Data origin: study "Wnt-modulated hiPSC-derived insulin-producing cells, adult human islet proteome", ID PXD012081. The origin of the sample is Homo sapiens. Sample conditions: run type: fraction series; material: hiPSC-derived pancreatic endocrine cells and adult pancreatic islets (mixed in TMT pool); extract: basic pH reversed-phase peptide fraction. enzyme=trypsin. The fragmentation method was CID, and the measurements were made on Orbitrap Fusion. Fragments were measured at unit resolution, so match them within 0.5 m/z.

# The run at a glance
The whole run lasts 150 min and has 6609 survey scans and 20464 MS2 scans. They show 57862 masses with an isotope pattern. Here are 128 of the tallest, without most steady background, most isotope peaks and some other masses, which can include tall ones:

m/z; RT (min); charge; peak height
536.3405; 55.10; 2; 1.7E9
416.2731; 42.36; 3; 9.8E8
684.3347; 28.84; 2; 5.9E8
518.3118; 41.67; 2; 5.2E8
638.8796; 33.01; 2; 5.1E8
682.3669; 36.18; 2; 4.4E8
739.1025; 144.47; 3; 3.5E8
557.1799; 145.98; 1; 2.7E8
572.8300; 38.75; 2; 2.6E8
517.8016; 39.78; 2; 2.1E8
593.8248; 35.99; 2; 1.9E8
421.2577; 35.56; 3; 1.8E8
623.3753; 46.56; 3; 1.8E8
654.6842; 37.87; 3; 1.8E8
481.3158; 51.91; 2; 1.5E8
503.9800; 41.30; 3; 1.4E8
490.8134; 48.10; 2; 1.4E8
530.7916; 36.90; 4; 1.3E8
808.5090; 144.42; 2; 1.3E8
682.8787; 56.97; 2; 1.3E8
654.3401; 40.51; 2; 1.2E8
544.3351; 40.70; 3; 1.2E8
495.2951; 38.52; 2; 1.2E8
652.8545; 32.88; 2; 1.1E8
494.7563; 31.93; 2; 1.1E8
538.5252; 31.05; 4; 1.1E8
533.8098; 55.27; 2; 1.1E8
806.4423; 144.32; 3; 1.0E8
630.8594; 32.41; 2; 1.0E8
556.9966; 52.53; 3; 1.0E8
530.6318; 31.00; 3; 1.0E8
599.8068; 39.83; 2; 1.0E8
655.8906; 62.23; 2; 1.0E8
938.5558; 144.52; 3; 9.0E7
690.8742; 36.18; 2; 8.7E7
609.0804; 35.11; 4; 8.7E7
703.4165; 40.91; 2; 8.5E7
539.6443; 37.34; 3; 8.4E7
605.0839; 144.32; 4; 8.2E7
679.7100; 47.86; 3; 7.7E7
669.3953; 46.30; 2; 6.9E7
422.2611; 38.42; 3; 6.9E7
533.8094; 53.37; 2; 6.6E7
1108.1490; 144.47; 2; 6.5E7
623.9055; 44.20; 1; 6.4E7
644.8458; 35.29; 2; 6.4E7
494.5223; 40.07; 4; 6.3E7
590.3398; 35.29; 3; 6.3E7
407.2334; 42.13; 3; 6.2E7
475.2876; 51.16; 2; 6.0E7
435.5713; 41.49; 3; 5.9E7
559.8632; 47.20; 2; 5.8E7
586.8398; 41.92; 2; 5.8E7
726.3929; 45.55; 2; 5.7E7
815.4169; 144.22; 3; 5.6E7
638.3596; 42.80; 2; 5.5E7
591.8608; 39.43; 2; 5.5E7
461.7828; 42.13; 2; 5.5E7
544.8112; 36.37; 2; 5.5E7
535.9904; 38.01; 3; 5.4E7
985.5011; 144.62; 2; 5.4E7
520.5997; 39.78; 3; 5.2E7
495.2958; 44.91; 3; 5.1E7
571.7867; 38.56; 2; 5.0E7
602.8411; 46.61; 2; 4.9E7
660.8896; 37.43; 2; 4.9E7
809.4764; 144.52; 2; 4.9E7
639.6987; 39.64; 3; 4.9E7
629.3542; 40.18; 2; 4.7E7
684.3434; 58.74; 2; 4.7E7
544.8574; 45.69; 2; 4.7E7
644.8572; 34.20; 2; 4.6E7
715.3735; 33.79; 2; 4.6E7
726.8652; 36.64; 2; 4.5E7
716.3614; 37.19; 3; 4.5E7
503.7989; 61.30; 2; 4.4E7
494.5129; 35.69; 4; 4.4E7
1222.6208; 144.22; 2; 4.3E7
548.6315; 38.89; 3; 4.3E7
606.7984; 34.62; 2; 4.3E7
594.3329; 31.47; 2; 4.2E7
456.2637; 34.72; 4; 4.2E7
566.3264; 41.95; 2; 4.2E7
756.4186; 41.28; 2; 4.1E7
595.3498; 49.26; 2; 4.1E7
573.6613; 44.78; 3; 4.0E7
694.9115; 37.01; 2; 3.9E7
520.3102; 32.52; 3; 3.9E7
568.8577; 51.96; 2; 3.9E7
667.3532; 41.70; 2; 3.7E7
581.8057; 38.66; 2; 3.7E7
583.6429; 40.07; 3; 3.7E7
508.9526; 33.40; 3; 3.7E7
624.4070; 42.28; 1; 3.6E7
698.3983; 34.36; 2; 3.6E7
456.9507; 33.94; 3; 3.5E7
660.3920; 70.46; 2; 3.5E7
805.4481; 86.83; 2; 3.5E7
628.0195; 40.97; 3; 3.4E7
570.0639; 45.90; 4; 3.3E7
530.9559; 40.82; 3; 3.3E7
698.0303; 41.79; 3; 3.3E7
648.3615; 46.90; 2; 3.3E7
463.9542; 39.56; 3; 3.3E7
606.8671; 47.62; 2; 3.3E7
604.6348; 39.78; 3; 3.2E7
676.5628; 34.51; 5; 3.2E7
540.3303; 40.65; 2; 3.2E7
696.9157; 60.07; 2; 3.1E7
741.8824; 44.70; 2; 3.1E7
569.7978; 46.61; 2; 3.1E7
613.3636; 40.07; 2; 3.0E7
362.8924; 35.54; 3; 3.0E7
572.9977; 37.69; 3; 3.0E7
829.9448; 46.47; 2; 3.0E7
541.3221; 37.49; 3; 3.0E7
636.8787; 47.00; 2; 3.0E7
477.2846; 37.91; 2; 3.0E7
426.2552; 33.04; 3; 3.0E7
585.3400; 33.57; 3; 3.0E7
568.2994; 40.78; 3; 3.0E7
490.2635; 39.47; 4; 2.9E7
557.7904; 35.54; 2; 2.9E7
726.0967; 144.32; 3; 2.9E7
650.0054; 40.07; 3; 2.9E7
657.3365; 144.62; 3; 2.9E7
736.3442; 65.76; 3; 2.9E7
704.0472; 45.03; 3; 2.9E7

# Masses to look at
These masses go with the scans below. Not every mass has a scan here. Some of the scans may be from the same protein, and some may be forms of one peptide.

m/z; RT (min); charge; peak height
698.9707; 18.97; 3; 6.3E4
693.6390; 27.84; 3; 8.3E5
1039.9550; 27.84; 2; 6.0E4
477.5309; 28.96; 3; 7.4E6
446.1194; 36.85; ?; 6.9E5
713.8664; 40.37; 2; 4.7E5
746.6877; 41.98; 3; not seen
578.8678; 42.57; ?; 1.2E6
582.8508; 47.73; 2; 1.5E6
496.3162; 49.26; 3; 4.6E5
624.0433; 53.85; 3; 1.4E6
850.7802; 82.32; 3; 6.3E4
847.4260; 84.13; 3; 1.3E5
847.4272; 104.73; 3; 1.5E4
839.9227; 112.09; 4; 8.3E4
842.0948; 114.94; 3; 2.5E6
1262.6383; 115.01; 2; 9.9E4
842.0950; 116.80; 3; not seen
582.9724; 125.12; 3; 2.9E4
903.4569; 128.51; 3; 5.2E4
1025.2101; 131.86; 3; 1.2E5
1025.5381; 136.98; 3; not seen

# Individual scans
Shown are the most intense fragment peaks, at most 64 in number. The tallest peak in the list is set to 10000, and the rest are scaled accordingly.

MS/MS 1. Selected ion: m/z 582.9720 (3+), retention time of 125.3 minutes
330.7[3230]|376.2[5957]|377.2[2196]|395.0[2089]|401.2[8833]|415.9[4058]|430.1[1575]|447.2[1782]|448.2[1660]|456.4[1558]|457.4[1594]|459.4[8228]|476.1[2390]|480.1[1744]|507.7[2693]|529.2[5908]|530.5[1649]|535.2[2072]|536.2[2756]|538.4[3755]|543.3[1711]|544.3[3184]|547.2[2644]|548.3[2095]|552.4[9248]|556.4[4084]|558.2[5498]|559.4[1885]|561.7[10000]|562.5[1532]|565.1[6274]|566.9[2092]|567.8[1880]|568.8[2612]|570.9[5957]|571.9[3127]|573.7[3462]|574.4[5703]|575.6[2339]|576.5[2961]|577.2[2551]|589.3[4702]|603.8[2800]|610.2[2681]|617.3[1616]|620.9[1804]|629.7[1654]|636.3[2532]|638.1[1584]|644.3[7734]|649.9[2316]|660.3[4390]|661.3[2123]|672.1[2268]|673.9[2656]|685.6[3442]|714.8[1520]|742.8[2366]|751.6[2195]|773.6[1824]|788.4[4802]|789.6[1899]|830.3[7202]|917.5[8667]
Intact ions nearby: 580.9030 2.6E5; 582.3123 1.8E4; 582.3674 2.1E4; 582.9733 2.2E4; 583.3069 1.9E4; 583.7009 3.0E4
Proposed peptide: [TMT6plex]-FVLAQEWDQPER
ID confidence: confident
Fragment ions:
401.2,y3
415.9,y6++
459.4,b6++
480.1,y7++
529.2,y4
543.3,b7-H2O++
544.3,y8++
552.4,b7++
577.2,precursor-H2O+++
589.3,b3
636.3,y10++
644.3,y5
673.9,b9++
685.6,y11++
788.4,b5
789.6,b5 isotope
830.3,y6
917.5,b6

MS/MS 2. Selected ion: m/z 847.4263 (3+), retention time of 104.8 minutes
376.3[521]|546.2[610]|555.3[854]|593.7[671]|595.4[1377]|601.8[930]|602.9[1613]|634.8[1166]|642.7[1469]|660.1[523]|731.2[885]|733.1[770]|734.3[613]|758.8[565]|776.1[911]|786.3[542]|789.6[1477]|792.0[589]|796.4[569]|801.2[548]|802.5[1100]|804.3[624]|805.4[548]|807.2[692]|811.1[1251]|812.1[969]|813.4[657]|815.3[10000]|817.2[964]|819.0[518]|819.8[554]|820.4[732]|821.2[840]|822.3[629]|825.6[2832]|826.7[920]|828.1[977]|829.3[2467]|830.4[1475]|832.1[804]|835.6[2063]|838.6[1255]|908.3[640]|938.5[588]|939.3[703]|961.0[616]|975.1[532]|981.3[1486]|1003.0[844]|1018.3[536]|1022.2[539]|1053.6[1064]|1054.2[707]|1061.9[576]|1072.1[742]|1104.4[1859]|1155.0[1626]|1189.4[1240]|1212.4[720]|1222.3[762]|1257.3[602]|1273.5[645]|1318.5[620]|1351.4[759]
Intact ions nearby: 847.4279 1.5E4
Proposed peptide: [TMT6plex]-DGVM[Oxidation]EMNSIEPAK[TMT6plex]ETTTNV
ID confidence: leaning
Alternative assignments: [TMT6plex]-DGVMEM[Oxidation]NSIEPAK[TMT6plex]ETTTNV - doubtful
The peaks do not settle the modification site.
Fragment ions for the first candidate:
555.3,b8++
595.4,y9++
602.9,b9-H2O++
660.1,y10++
817.2,y13++
908.3,b6
1054.2,b15++
1104.4,b16++
1155.0,b17++
1189.4,y9
1351.4,b10

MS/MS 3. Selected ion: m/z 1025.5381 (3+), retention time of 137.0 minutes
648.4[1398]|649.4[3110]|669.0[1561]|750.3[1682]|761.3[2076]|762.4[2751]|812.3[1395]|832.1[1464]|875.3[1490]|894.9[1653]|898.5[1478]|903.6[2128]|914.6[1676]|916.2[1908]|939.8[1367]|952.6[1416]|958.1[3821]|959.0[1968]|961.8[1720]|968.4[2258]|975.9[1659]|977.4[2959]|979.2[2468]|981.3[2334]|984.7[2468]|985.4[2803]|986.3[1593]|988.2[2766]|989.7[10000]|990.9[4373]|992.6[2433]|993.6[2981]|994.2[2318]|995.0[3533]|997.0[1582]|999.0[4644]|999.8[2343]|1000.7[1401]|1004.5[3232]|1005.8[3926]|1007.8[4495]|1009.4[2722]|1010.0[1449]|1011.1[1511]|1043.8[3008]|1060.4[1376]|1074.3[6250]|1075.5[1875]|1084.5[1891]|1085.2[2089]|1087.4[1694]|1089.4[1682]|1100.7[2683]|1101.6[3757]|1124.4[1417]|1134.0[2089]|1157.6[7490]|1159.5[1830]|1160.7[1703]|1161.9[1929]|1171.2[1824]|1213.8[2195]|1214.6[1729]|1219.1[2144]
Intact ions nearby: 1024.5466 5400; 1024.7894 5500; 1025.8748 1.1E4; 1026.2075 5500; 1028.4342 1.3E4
Proposed peptide: [TMT6plex]-ISGVALHDQ[Deamidated]GQYEC[Carbamidomethyl]QAVNIIGSQK[TMT6plex]
ID confidence: doubtful
Alternative assignments: [TMT6plex]-ISGVALHDQGQ[Deamidated]YEC[Carbamidomethyl]QAVNIIGSQK[TMT6plex] - doubtful
The peaks do not settle the modification site.
Fragment ions for the first candidate:
648.4,y4
669.0,b11++
750.3,b12++
761.3,y5
894.9,b14++
1043.8,b17++
1084.5,y17++
1157.6,b19++

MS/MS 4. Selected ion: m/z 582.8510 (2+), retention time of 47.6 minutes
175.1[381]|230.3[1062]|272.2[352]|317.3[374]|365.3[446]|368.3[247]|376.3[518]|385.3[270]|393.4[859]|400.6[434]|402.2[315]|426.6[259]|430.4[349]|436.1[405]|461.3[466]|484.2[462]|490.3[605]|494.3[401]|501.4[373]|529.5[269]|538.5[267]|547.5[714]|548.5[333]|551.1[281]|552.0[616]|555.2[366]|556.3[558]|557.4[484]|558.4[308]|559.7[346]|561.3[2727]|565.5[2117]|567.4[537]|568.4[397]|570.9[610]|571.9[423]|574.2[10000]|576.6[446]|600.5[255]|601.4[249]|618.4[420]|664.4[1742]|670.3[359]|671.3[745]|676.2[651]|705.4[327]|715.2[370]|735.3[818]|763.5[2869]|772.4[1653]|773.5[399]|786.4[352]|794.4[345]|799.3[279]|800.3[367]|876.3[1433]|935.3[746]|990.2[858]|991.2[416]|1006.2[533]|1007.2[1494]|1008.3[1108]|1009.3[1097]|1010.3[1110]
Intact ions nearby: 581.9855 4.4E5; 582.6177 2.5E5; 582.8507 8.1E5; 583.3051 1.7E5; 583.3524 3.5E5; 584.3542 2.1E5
Proposed peptide: [TMT6plex]-YTAVVLNR
ID confidence: confident
Fragment ions:
175.1,y1
272.2,y2-NH3
365.3,a1
385.3,y3-NH3
393.4,b1
402.2,y3
494.3,b2
501.4,y4
565.5,b3
574.2,precursor-H2O++
600.5,y5
664.4,b4
671.3,y6
763.5,b5
772.4,y7
773.5,y7 isotope
876.3,b6

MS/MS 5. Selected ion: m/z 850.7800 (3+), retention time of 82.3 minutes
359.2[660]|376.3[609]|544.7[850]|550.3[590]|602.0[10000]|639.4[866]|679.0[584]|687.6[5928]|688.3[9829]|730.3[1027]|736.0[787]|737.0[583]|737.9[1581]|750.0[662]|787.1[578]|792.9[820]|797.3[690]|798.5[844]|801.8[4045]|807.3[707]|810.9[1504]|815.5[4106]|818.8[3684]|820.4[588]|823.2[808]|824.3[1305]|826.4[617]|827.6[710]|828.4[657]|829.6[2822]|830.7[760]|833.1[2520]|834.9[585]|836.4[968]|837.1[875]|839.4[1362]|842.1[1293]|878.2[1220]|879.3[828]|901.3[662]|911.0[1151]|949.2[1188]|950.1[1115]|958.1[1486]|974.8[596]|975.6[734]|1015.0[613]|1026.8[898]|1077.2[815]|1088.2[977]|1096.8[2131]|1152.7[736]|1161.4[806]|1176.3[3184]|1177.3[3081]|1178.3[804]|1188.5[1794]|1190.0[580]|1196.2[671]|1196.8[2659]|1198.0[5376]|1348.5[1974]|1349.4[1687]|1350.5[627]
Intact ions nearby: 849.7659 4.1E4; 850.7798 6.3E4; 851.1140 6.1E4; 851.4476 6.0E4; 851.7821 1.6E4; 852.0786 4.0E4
Proposed peptide: [TMT6plex]-ELEEK[TMT6plex]DGDVQAGANLSFNR
ID confidence: confident
Fragment ions:
359.2,b1
602.0,b6++
688.3,b8++
730.3,b4
737.9,b9++
801.8,b10++
837.1,b11++
878.2,y8
879.3,y8 isotope
911.0,y15++
949.2,y9
958.1,b14++
975.6,y16++
1077.2,y10
1096.8,y18++
1176.3,y11
1188.5,b18++
1348.5,y13
1349.4,y13 isotope

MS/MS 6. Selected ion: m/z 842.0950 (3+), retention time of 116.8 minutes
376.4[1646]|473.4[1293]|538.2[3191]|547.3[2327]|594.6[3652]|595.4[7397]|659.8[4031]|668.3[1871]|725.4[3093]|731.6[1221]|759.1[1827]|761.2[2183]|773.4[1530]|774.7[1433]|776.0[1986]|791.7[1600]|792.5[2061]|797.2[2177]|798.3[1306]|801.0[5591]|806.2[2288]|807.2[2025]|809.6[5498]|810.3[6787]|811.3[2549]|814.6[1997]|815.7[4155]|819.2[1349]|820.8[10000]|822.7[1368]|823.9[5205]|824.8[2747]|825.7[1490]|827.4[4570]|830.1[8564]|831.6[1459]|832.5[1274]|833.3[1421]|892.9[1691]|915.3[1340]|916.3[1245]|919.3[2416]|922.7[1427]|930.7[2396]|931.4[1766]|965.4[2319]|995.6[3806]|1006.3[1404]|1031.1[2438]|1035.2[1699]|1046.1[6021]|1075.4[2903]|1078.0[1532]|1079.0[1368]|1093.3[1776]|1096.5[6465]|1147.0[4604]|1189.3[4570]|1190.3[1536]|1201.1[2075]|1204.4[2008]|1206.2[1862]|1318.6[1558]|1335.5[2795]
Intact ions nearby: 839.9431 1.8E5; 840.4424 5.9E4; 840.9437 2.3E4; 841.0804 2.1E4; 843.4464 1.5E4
Proposed peptide: [TMT6plex]-DGVMEMNSIEPAK[TMT6plex]ETTTNV
ID confidence: confident
Fragment ions:
473.4,a3
595.4,y9++
659.8,y10++
668.3,b10++
761.2,b5
995.6,b14++
1006.3,b7
1046.1,b15++
1096.5,b16++
1147.0,b17++
1204.4,b18++
1318.6,y10
1335.5,b10

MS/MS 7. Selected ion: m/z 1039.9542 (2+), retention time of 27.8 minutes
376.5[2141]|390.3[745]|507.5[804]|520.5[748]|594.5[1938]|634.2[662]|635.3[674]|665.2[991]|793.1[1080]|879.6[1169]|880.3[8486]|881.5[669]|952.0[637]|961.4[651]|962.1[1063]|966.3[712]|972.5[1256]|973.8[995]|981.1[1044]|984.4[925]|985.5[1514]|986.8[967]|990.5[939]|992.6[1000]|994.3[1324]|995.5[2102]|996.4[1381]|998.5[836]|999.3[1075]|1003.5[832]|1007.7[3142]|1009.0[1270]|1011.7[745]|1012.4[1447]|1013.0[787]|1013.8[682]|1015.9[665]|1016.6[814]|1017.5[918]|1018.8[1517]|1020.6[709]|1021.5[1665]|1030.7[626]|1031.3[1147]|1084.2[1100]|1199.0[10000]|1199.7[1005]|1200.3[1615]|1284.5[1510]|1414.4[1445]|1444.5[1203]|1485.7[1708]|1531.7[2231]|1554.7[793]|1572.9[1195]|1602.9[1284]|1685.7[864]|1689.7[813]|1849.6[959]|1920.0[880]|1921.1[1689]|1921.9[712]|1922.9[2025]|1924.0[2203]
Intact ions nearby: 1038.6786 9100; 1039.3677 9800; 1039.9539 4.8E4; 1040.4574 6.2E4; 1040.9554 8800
Proposed peptide: [TMT6plex]-C[Carbamidomethyl]SASC[Carbamidomethyl]C[Carbamidomethyl]EDSQASMK[TMT6plex]
ID confidence: confident
Fragment ions:
376.5,y1
390.3,b1
507.5,y2
520.5,a3
594.5,y3
635.3,b4
665.2,y4
880.3,y6
995.5,y7
996.4,y7 isotope
1031.3,precursor-H2O++
1199.7,b8
1284.5,y9
1414.4,b10
1444.5,y10
1485.7,b11
1531.7,y11
1554.7,b12-H2O
1602.9,y12
1685.7,b13-H2O
1689.7,y13

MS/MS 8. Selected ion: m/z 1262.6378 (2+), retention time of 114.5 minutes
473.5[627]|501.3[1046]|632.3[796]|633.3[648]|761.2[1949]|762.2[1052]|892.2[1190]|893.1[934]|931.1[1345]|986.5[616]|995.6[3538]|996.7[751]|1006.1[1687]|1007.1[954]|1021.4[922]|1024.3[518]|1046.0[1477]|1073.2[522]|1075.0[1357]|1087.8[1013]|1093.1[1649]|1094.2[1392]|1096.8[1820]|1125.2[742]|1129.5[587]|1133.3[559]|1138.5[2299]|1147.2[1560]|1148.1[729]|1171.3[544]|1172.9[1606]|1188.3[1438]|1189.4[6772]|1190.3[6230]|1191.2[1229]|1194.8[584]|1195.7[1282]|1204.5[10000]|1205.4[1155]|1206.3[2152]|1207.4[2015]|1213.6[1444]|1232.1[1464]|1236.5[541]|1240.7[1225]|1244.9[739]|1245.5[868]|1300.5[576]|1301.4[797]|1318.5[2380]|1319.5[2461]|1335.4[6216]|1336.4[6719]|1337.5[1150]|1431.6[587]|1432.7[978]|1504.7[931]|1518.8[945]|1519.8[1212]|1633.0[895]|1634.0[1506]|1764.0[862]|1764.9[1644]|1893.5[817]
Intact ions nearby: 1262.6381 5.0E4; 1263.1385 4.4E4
The same neutral mass as scan 6, at another charge, but 2 min earlier. Recurring here: scan 6's b5, b7, b10, b14++, b15++, b18++ and y10.
Proposed peptide: [TMT6plex]-DGVMEMNSIEPAK[TMT6plex]ETTTNV
ID confidence: confident
Fragment ions:
501.3,b3
632.3,b4
761.2,b5
762.2,b5 isotope
892.2,b6
995.6,b14++
1006.1,b7
1007.1,b7 isotope
1021.4,y7
1046.0,b15++
1093.1,b8
1094.2,b8 isotope
1171.3,y9-H2O
1188.3,b9-H2O
1189.4,y9
1190.3,y9 isotope
1204.5,b18++
1206.3,b9
1207.4,b9 isotope
1300.5,y10-H2O
1301.4,y10-NH3
1318.5,y10
1319.5,y10 isotope
1335.4,b10
1431.6,y11
1432.7,b11
1518.8,y12

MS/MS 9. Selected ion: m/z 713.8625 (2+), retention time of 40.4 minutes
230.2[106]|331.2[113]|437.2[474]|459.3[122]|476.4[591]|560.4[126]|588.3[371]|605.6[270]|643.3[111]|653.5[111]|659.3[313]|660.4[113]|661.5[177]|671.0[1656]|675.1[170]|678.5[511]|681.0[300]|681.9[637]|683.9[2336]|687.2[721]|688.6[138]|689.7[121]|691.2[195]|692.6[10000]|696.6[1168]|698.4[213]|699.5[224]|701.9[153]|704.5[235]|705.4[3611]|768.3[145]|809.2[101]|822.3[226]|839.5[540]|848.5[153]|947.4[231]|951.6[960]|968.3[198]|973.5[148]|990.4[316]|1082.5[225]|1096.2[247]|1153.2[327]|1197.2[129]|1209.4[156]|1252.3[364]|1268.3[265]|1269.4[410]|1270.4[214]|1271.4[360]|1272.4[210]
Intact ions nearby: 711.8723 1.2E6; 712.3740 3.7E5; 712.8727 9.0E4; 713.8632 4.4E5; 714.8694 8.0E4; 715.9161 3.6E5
Proposed peptide: [TMT6plex]-TQEAYEMAVR
ID confidence: confident
Fragment ions:
476.4,y4
659.3,b4
660.4,b4 isotope
839.5,y7
951.6,b6
1082.5,b7

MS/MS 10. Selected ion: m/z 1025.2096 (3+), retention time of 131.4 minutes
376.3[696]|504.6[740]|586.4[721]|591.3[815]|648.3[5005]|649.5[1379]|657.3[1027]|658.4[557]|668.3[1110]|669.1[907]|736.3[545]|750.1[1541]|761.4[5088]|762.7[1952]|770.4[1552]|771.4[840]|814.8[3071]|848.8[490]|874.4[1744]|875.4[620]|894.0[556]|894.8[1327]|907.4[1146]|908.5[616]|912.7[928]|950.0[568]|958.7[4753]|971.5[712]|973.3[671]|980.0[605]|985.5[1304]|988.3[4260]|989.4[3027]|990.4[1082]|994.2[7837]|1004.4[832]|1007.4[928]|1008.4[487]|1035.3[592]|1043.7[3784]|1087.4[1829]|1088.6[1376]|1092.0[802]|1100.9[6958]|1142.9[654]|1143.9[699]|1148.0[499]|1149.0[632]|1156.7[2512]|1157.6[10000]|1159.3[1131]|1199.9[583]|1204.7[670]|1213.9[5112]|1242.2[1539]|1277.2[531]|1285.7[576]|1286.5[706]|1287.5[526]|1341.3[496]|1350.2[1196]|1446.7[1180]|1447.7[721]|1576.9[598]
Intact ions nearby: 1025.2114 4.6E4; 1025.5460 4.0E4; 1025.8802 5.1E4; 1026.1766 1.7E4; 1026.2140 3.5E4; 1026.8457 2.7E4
Proposed peptide: [TMT6plex]-ISGVALHDQGQYEC[Carbamidomethyl]QAVNIIGSQK[TMT6plex]
ID confidence: confident
Fragment ions:
376.3,y1
591.3,y3
648.3,y4
649.5,y4 isotope
657.3,b5
658.4,b5 isotope
668.3,b11++
750.1,b12++
761.4,y5
770.4,b6
771.4,b6 isotope
814.8,b13++
874.4,y6
875.4,y6 isotope
894.8,b14++
907.4,b7
908.5,b7 isotope
958.7,b15++
971.5,y7-NH3
985.5,b16-NH3++ or b16-H2O++
988.3,y7
989.4,y7 isotope
994.2,b16++
1043.7,b17++
1087.4,y8
1088.6,y8 isotope
1092.0,b18-NH3++ or b18-H2O++
1100.9,b18++
1148.0,b19-H2O++
1213.9,b20++
1242.2,b21++
1446.7,y11
1447.7,y11 isotope

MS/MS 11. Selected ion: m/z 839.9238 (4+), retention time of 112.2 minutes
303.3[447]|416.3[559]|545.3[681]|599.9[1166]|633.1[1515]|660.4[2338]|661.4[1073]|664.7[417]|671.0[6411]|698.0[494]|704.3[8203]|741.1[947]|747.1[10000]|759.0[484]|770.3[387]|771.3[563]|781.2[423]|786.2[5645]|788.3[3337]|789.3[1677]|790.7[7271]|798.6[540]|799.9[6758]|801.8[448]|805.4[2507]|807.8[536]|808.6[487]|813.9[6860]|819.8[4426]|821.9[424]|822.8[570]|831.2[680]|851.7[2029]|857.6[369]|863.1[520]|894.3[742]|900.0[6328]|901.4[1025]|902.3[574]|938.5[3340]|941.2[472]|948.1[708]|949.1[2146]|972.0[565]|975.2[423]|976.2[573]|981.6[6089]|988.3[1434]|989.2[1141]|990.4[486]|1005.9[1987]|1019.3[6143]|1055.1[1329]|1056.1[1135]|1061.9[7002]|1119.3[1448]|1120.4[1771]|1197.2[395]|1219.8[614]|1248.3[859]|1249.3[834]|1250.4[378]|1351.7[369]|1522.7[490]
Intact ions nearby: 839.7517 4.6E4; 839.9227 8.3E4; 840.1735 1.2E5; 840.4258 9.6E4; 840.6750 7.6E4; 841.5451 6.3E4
Proposed peptide: [TMT6plex]-LHSSK[TMT6plex]GEEEDPEVNVEMSLQDEIQR
ID confidence: confident
Fragment ions:
545.3,y4
660.4,y5
661.4,y5 isotope
671.0,b14+++
770.3,y6-H2O
771.3,y6-NH3
786.2,b10++
788.3,y6
789.3,y6 isotope
790.7,b17+++
819.8,b18+++
900.0,b20+++
901.4,y7
902.3,y7 isotope
988.3,y8
989.2,y8 isotope
1005.9,b14++
1055.1,b15++
1119.3,y9
1248.3,y10
1249.3,y10 isotope

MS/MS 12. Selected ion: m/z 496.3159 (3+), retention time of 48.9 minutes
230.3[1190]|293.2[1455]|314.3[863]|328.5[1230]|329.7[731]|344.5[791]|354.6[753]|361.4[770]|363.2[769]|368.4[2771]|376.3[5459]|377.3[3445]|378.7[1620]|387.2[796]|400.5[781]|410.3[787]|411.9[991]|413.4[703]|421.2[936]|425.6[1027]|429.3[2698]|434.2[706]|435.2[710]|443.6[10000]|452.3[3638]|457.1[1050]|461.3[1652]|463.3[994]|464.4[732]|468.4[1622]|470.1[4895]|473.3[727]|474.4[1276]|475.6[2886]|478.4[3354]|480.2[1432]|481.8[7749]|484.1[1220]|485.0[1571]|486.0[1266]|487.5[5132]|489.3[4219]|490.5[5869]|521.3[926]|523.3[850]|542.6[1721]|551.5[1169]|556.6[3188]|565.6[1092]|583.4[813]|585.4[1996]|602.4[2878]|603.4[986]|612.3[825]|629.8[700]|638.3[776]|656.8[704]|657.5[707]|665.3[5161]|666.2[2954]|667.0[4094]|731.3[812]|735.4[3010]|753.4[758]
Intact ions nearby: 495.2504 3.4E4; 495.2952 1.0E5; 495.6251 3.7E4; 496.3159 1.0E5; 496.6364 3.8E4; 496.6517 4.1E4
Proposed peptide: [TMT6plex]-RPTATELLK[TMT6plex]
ID confidence: confident
Fragment ions:
328.5,b4++
376.3,y1
378.7,b5++
443.6,b6++
452.3,y6++
489.3,y2
490.5,precursor-H2O+++
551.5,y8++
556.6,b8++
585.4,y3-NH3
602.4,y3
603.4,y3 isotope
731.3,y4

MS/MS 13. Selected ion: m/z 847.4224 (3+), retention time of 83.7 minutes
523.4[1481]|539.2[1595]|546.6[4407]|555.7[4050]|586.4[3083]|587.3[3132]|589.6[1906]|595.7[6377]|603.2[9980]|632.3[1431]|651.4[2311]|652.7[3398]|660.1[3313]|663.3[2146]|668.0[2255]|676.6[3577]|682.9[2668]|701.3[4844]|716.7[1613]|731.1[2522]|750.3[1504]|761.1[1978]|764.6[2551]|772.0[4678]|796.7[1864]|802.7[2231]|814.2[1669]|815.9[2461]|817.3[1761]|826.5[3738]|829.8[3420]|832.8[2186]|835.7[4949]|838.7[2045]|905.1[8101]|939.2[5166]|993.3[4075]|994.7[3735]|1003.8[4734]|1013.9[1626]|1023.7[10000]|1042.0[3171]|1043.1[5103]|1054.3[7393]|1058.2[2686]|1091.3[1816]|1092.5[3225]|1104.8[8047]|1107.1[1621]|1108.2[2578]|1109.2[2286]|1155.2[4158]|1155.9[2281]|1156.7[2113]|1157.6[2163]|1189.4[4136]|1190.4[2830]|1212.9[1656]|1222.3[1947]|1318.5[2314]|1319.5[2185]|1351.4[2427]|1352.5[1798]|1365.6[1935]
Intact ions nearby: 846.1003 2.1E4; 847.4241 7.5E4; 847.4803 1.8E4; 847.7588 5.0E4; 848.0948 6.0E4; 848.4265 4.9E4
Relative to scan 6, this peptide measures about 15.98 Da heavier. Shared peaks include scan 6's y9++ and y10++. Moved by the same mass, divided by the ion's charge: that scan's b10 to 1351.4, b10++ to 676.6, b14++ to 1003.8, b15++ to 1054.3, b16++ to 1104.8.
Proposed peptide: [TMT6plex]-DGVMEM[Oxidation]NSIEPAK[TMT6plex]ETTTNV
ID confidence: fairly confident
Alternative assignments: [TMT6plex]-DGVM[Oxidation]EMNSIEPAK[TMT6plex]ETTTNV - doubtful
The peaks do not settle the modification site.
Fragment ions for the first candidate:
595.7,y9++
632.3,b4
660.1,y10++
676.6,b10++
716.7,y11++
817.3,y13++
939.2,b13++
1003.8,b14++
1054.3,b15++
1092.5,y8
1104.8,b16++
1155.2,b17++
1351.4,b10
1352.5,b10 isotope

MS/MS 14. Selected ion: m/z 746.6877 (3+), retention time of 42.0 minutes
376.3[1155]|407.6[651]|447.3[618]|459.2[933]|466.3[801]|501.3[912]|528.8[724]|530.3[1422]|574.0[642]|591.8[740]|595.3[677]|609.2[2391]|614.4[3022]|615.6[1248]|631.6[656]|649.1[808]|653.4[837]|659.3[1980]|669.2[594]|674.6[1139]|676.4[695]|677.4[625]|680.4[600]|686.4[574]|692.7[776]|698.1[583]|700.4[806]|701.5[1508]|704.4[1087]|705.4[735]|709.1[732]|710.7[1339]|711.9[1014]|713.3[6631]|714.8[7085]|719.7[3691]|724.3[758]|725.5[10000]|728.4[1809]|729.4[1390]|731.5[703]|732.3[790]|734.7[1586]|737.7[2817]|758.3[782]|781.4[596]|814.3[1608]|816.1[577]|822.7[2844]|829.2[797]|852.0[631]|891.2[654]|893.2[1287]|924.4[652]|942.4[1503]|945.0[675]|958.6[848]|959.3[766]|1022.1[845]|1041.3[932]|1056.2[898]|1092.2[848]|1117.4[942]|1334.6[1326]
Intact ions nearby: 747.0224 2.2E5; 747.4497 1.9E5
Proposed peptide: [TMT6plex]-AAELVTQNC[Carbamidomethyl]EAYEAHM[Oxidation]R
ID confidence: confident
Fragment ions:
447.3,y7++
459.2,y3
501.3,b3
528.8,b8++
530.3,y4
591.8,y9++
609.2,b9++
614.4,b4
649.1,y10++
659.3,y5
713.3,b5
781.4,b12-H2O++
814.3,b6
893.2,y7
924.4,b7-H2O
942.4,b7

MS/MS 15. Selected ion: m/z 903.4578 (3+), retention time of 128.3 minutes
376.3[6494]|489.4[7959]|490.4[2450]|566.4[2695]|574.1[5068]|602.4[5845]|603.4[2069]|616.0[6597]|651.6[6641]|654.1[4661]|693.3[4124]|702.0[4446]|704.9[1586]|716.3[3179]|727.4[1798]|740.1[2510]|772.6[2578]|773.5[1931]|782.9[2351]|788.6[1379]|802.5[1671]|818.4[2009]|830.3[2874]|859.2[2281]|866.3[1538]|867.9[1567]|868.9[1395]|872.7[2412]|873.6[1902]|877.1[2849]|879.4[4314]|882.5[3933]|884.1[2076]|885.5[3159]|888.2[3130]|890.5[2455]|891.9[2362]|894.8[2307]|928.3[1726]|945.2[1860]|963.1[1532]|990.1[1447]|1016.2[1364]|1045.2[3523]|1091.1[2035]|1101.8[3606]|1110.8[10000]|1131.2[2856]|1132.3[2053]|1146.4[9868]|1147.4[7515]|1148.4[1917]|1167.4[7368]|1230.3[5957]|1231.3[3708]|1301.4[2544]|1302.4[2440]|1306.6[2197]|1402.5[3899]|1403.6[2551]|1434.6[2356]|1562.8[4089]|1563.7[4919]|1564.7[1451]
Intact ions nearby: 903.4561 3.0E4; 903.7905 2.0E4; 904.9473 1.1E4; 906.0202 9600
Proposed peptide: [TMT6plex]-EDLENGEDVATC[Carbamidomethyl]PSC[Carbamidomethyl]SLIIK[TMT6plex]
ID confidence: confident
Fragment ions:
376.3,y1
489.4,y2
490.4,y2 isotope
566.4,b8++
574.1,y8++
602.4,y3
603.4,y3 isotope
651.6,b10++
654.1,y9++
702.0,b11++
716.3,b4
740.1,y11++
802.5,y5
830.3,b5 or b13++
1045.2,b17-H2O++
1110.8,b18++
1146.4,y8
1147.4,y8 isotope
1167.4,b19++
1301.4,b10
1302.4,b10 isotope
1306.6,y9
1402.5,b11
1403.6,b11 isotope
1562.8,b12
1563.7,b12 isotope

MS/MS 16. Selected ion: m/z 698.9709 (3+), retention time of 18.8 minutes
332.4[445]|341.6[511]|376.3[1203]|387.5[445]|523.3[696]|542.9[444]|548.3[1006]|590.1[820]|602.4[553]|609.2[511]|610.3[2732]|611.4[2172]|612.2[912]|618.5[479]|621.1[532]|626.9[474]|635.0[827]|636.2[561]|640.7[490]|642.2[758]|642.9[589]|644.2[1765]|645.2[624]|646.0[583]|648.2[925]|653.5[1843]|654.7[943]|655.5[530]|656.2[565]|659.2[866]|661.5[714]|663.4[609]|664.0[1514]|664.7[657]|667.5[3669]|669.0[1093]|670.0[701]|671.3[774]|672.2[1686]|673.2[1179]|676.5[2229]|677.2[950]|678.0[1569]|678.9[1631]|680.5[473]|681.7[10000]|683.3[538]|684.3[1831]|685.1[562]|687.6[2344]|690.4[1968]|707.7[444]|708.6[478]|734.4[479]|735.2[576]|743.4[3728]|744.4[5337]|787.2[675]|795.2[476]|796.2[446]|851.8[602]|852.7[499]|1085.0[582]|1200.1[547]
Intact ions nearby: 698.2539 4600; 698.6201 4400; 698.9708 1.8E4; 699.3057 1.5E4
Relative to scan 7, the neutral mass is about 16.00 Da heavier. Shared peaks include scan 7's y1. Moved by the same mass: that scan's y2 to 523.3, y3 to 610.3, y4 to 681.7.
Proposed peptide: [TMT6plex]-C[Carbamidomethyl]SASC[Carbamidomethyl]C[Carbamidomethyl]EDSQASM[Oxidation]K[TMT6plex]
ID confidence: confident
Fragment ions:
376.3,y1
523.3,y2
542.9,b7++
548.3,b3
610.3,y3
635.0,b9-H2O++
644.2,b9++
663.4,y4-H2O
681.7,y4
743.4,b11++

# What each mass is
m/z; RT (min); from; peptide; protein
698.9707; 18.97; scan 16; [TMT6plex]-C[Carbamidomethyl]SASC[Carbamidomethyl]C[Carbamidomethyl]EDSQASM[Oxidation]K[TMT6plex]; FAM136A
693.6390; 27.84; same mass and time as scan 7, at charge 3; [TMT6plex]-C[Carbamidomethyl]SASC[Carbamidomethyl]C[Carbamidomethyl]EDSQASMK[TMT6plex]; FAM136A
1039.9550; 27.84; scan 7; [TMT6plex]-C[Carbamidomethyl]SASC[Carbamidomethyl]C[Carbamidomethyl]EDSQASMK[TMT6plex]; FAM136A
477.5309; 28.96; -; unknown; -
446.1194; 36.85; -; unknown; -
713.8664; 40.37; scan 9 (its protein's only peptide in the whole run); [TMT6plex]-TQEAYEMAVR; TRUB2 (rests on one peptide)
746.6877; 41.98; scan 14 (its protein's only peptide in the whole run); [TMT6plex]-AAELVTQNC[Carbamidomethyl]EAYEAHM[Oxidation]R; SCLY (rests on one peptide)
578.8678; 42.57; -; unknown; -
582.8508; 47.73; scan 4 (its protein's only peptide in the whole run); [TMT6plex]-YTAVVLNR; DICER1 (rests on one peptide)
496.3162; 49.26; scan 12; [TMT6plex]-RPTATELLK[TMT6plex]; EIF2AK4
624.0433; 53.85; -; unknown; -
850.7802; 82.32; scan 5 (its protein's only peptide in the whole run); [TMT6plex]-ELEEK[TMT6plex]DGDVQAGANLSFNR; DYNC1I1 (rests on one peptide)
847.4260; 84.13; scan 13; [TMT6plex]-DGVMEM[Oxidation]NSIEPAK[TMT6plex]ETTTNV (site uncertain); SLC2A3
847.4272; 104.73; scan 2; [TMT6plex]-DGVM[Oxidation]EMNSIEPAK[TMT6plex]ETTTNV (site uncertain); SLC2A3
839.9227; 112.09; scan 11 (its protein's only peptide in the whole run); [TMT6plex]-LHSSK[TMT6plex]GEEEDPEVNVEMSLQDEIQR; WDR3 (rests on one peptide)
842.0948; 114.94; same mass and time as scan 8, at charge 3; [TMT6plex]-DGVMEMNSIEPAK[TMT6plex]ETTTNV; SLC2A3
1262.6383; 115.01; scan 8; [TMT6plex]-DGVMEMNSIEPAK[TMT6plex]ETTTNV; SLC2A3
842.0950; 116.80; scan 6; [TMT6plex]-DGVMEMNSIEPAK[TMT6plex]ETTTNV; SLC2A3
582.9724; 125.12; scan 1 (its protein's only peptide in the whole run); [TMT6plex]-FVLAQEWDQPER; DGCR2 (rests on one peptide)
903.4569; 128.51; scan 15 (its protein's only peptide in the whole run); [TMT6plex]-EDLENGEDVATC[Carbamidomethyl]PSC[Carbamidomethyl]SLIIK[TMT6plex]; DPH3 (rests on one peptide)
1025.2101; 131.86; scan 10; [TMT6plex]-ISGVALHDQGQYEC[Carbamidomethyl]QAVNIIGSQK[TMT6plex]; PXDN
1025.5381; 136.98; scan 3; [TMT6plex]-ISGVALHDQ[Deamidated]GQYEC[Carbamidomethyl]QAVNIIGSQK[TMT6plex] (only a guess); PXDN, if the peptide is right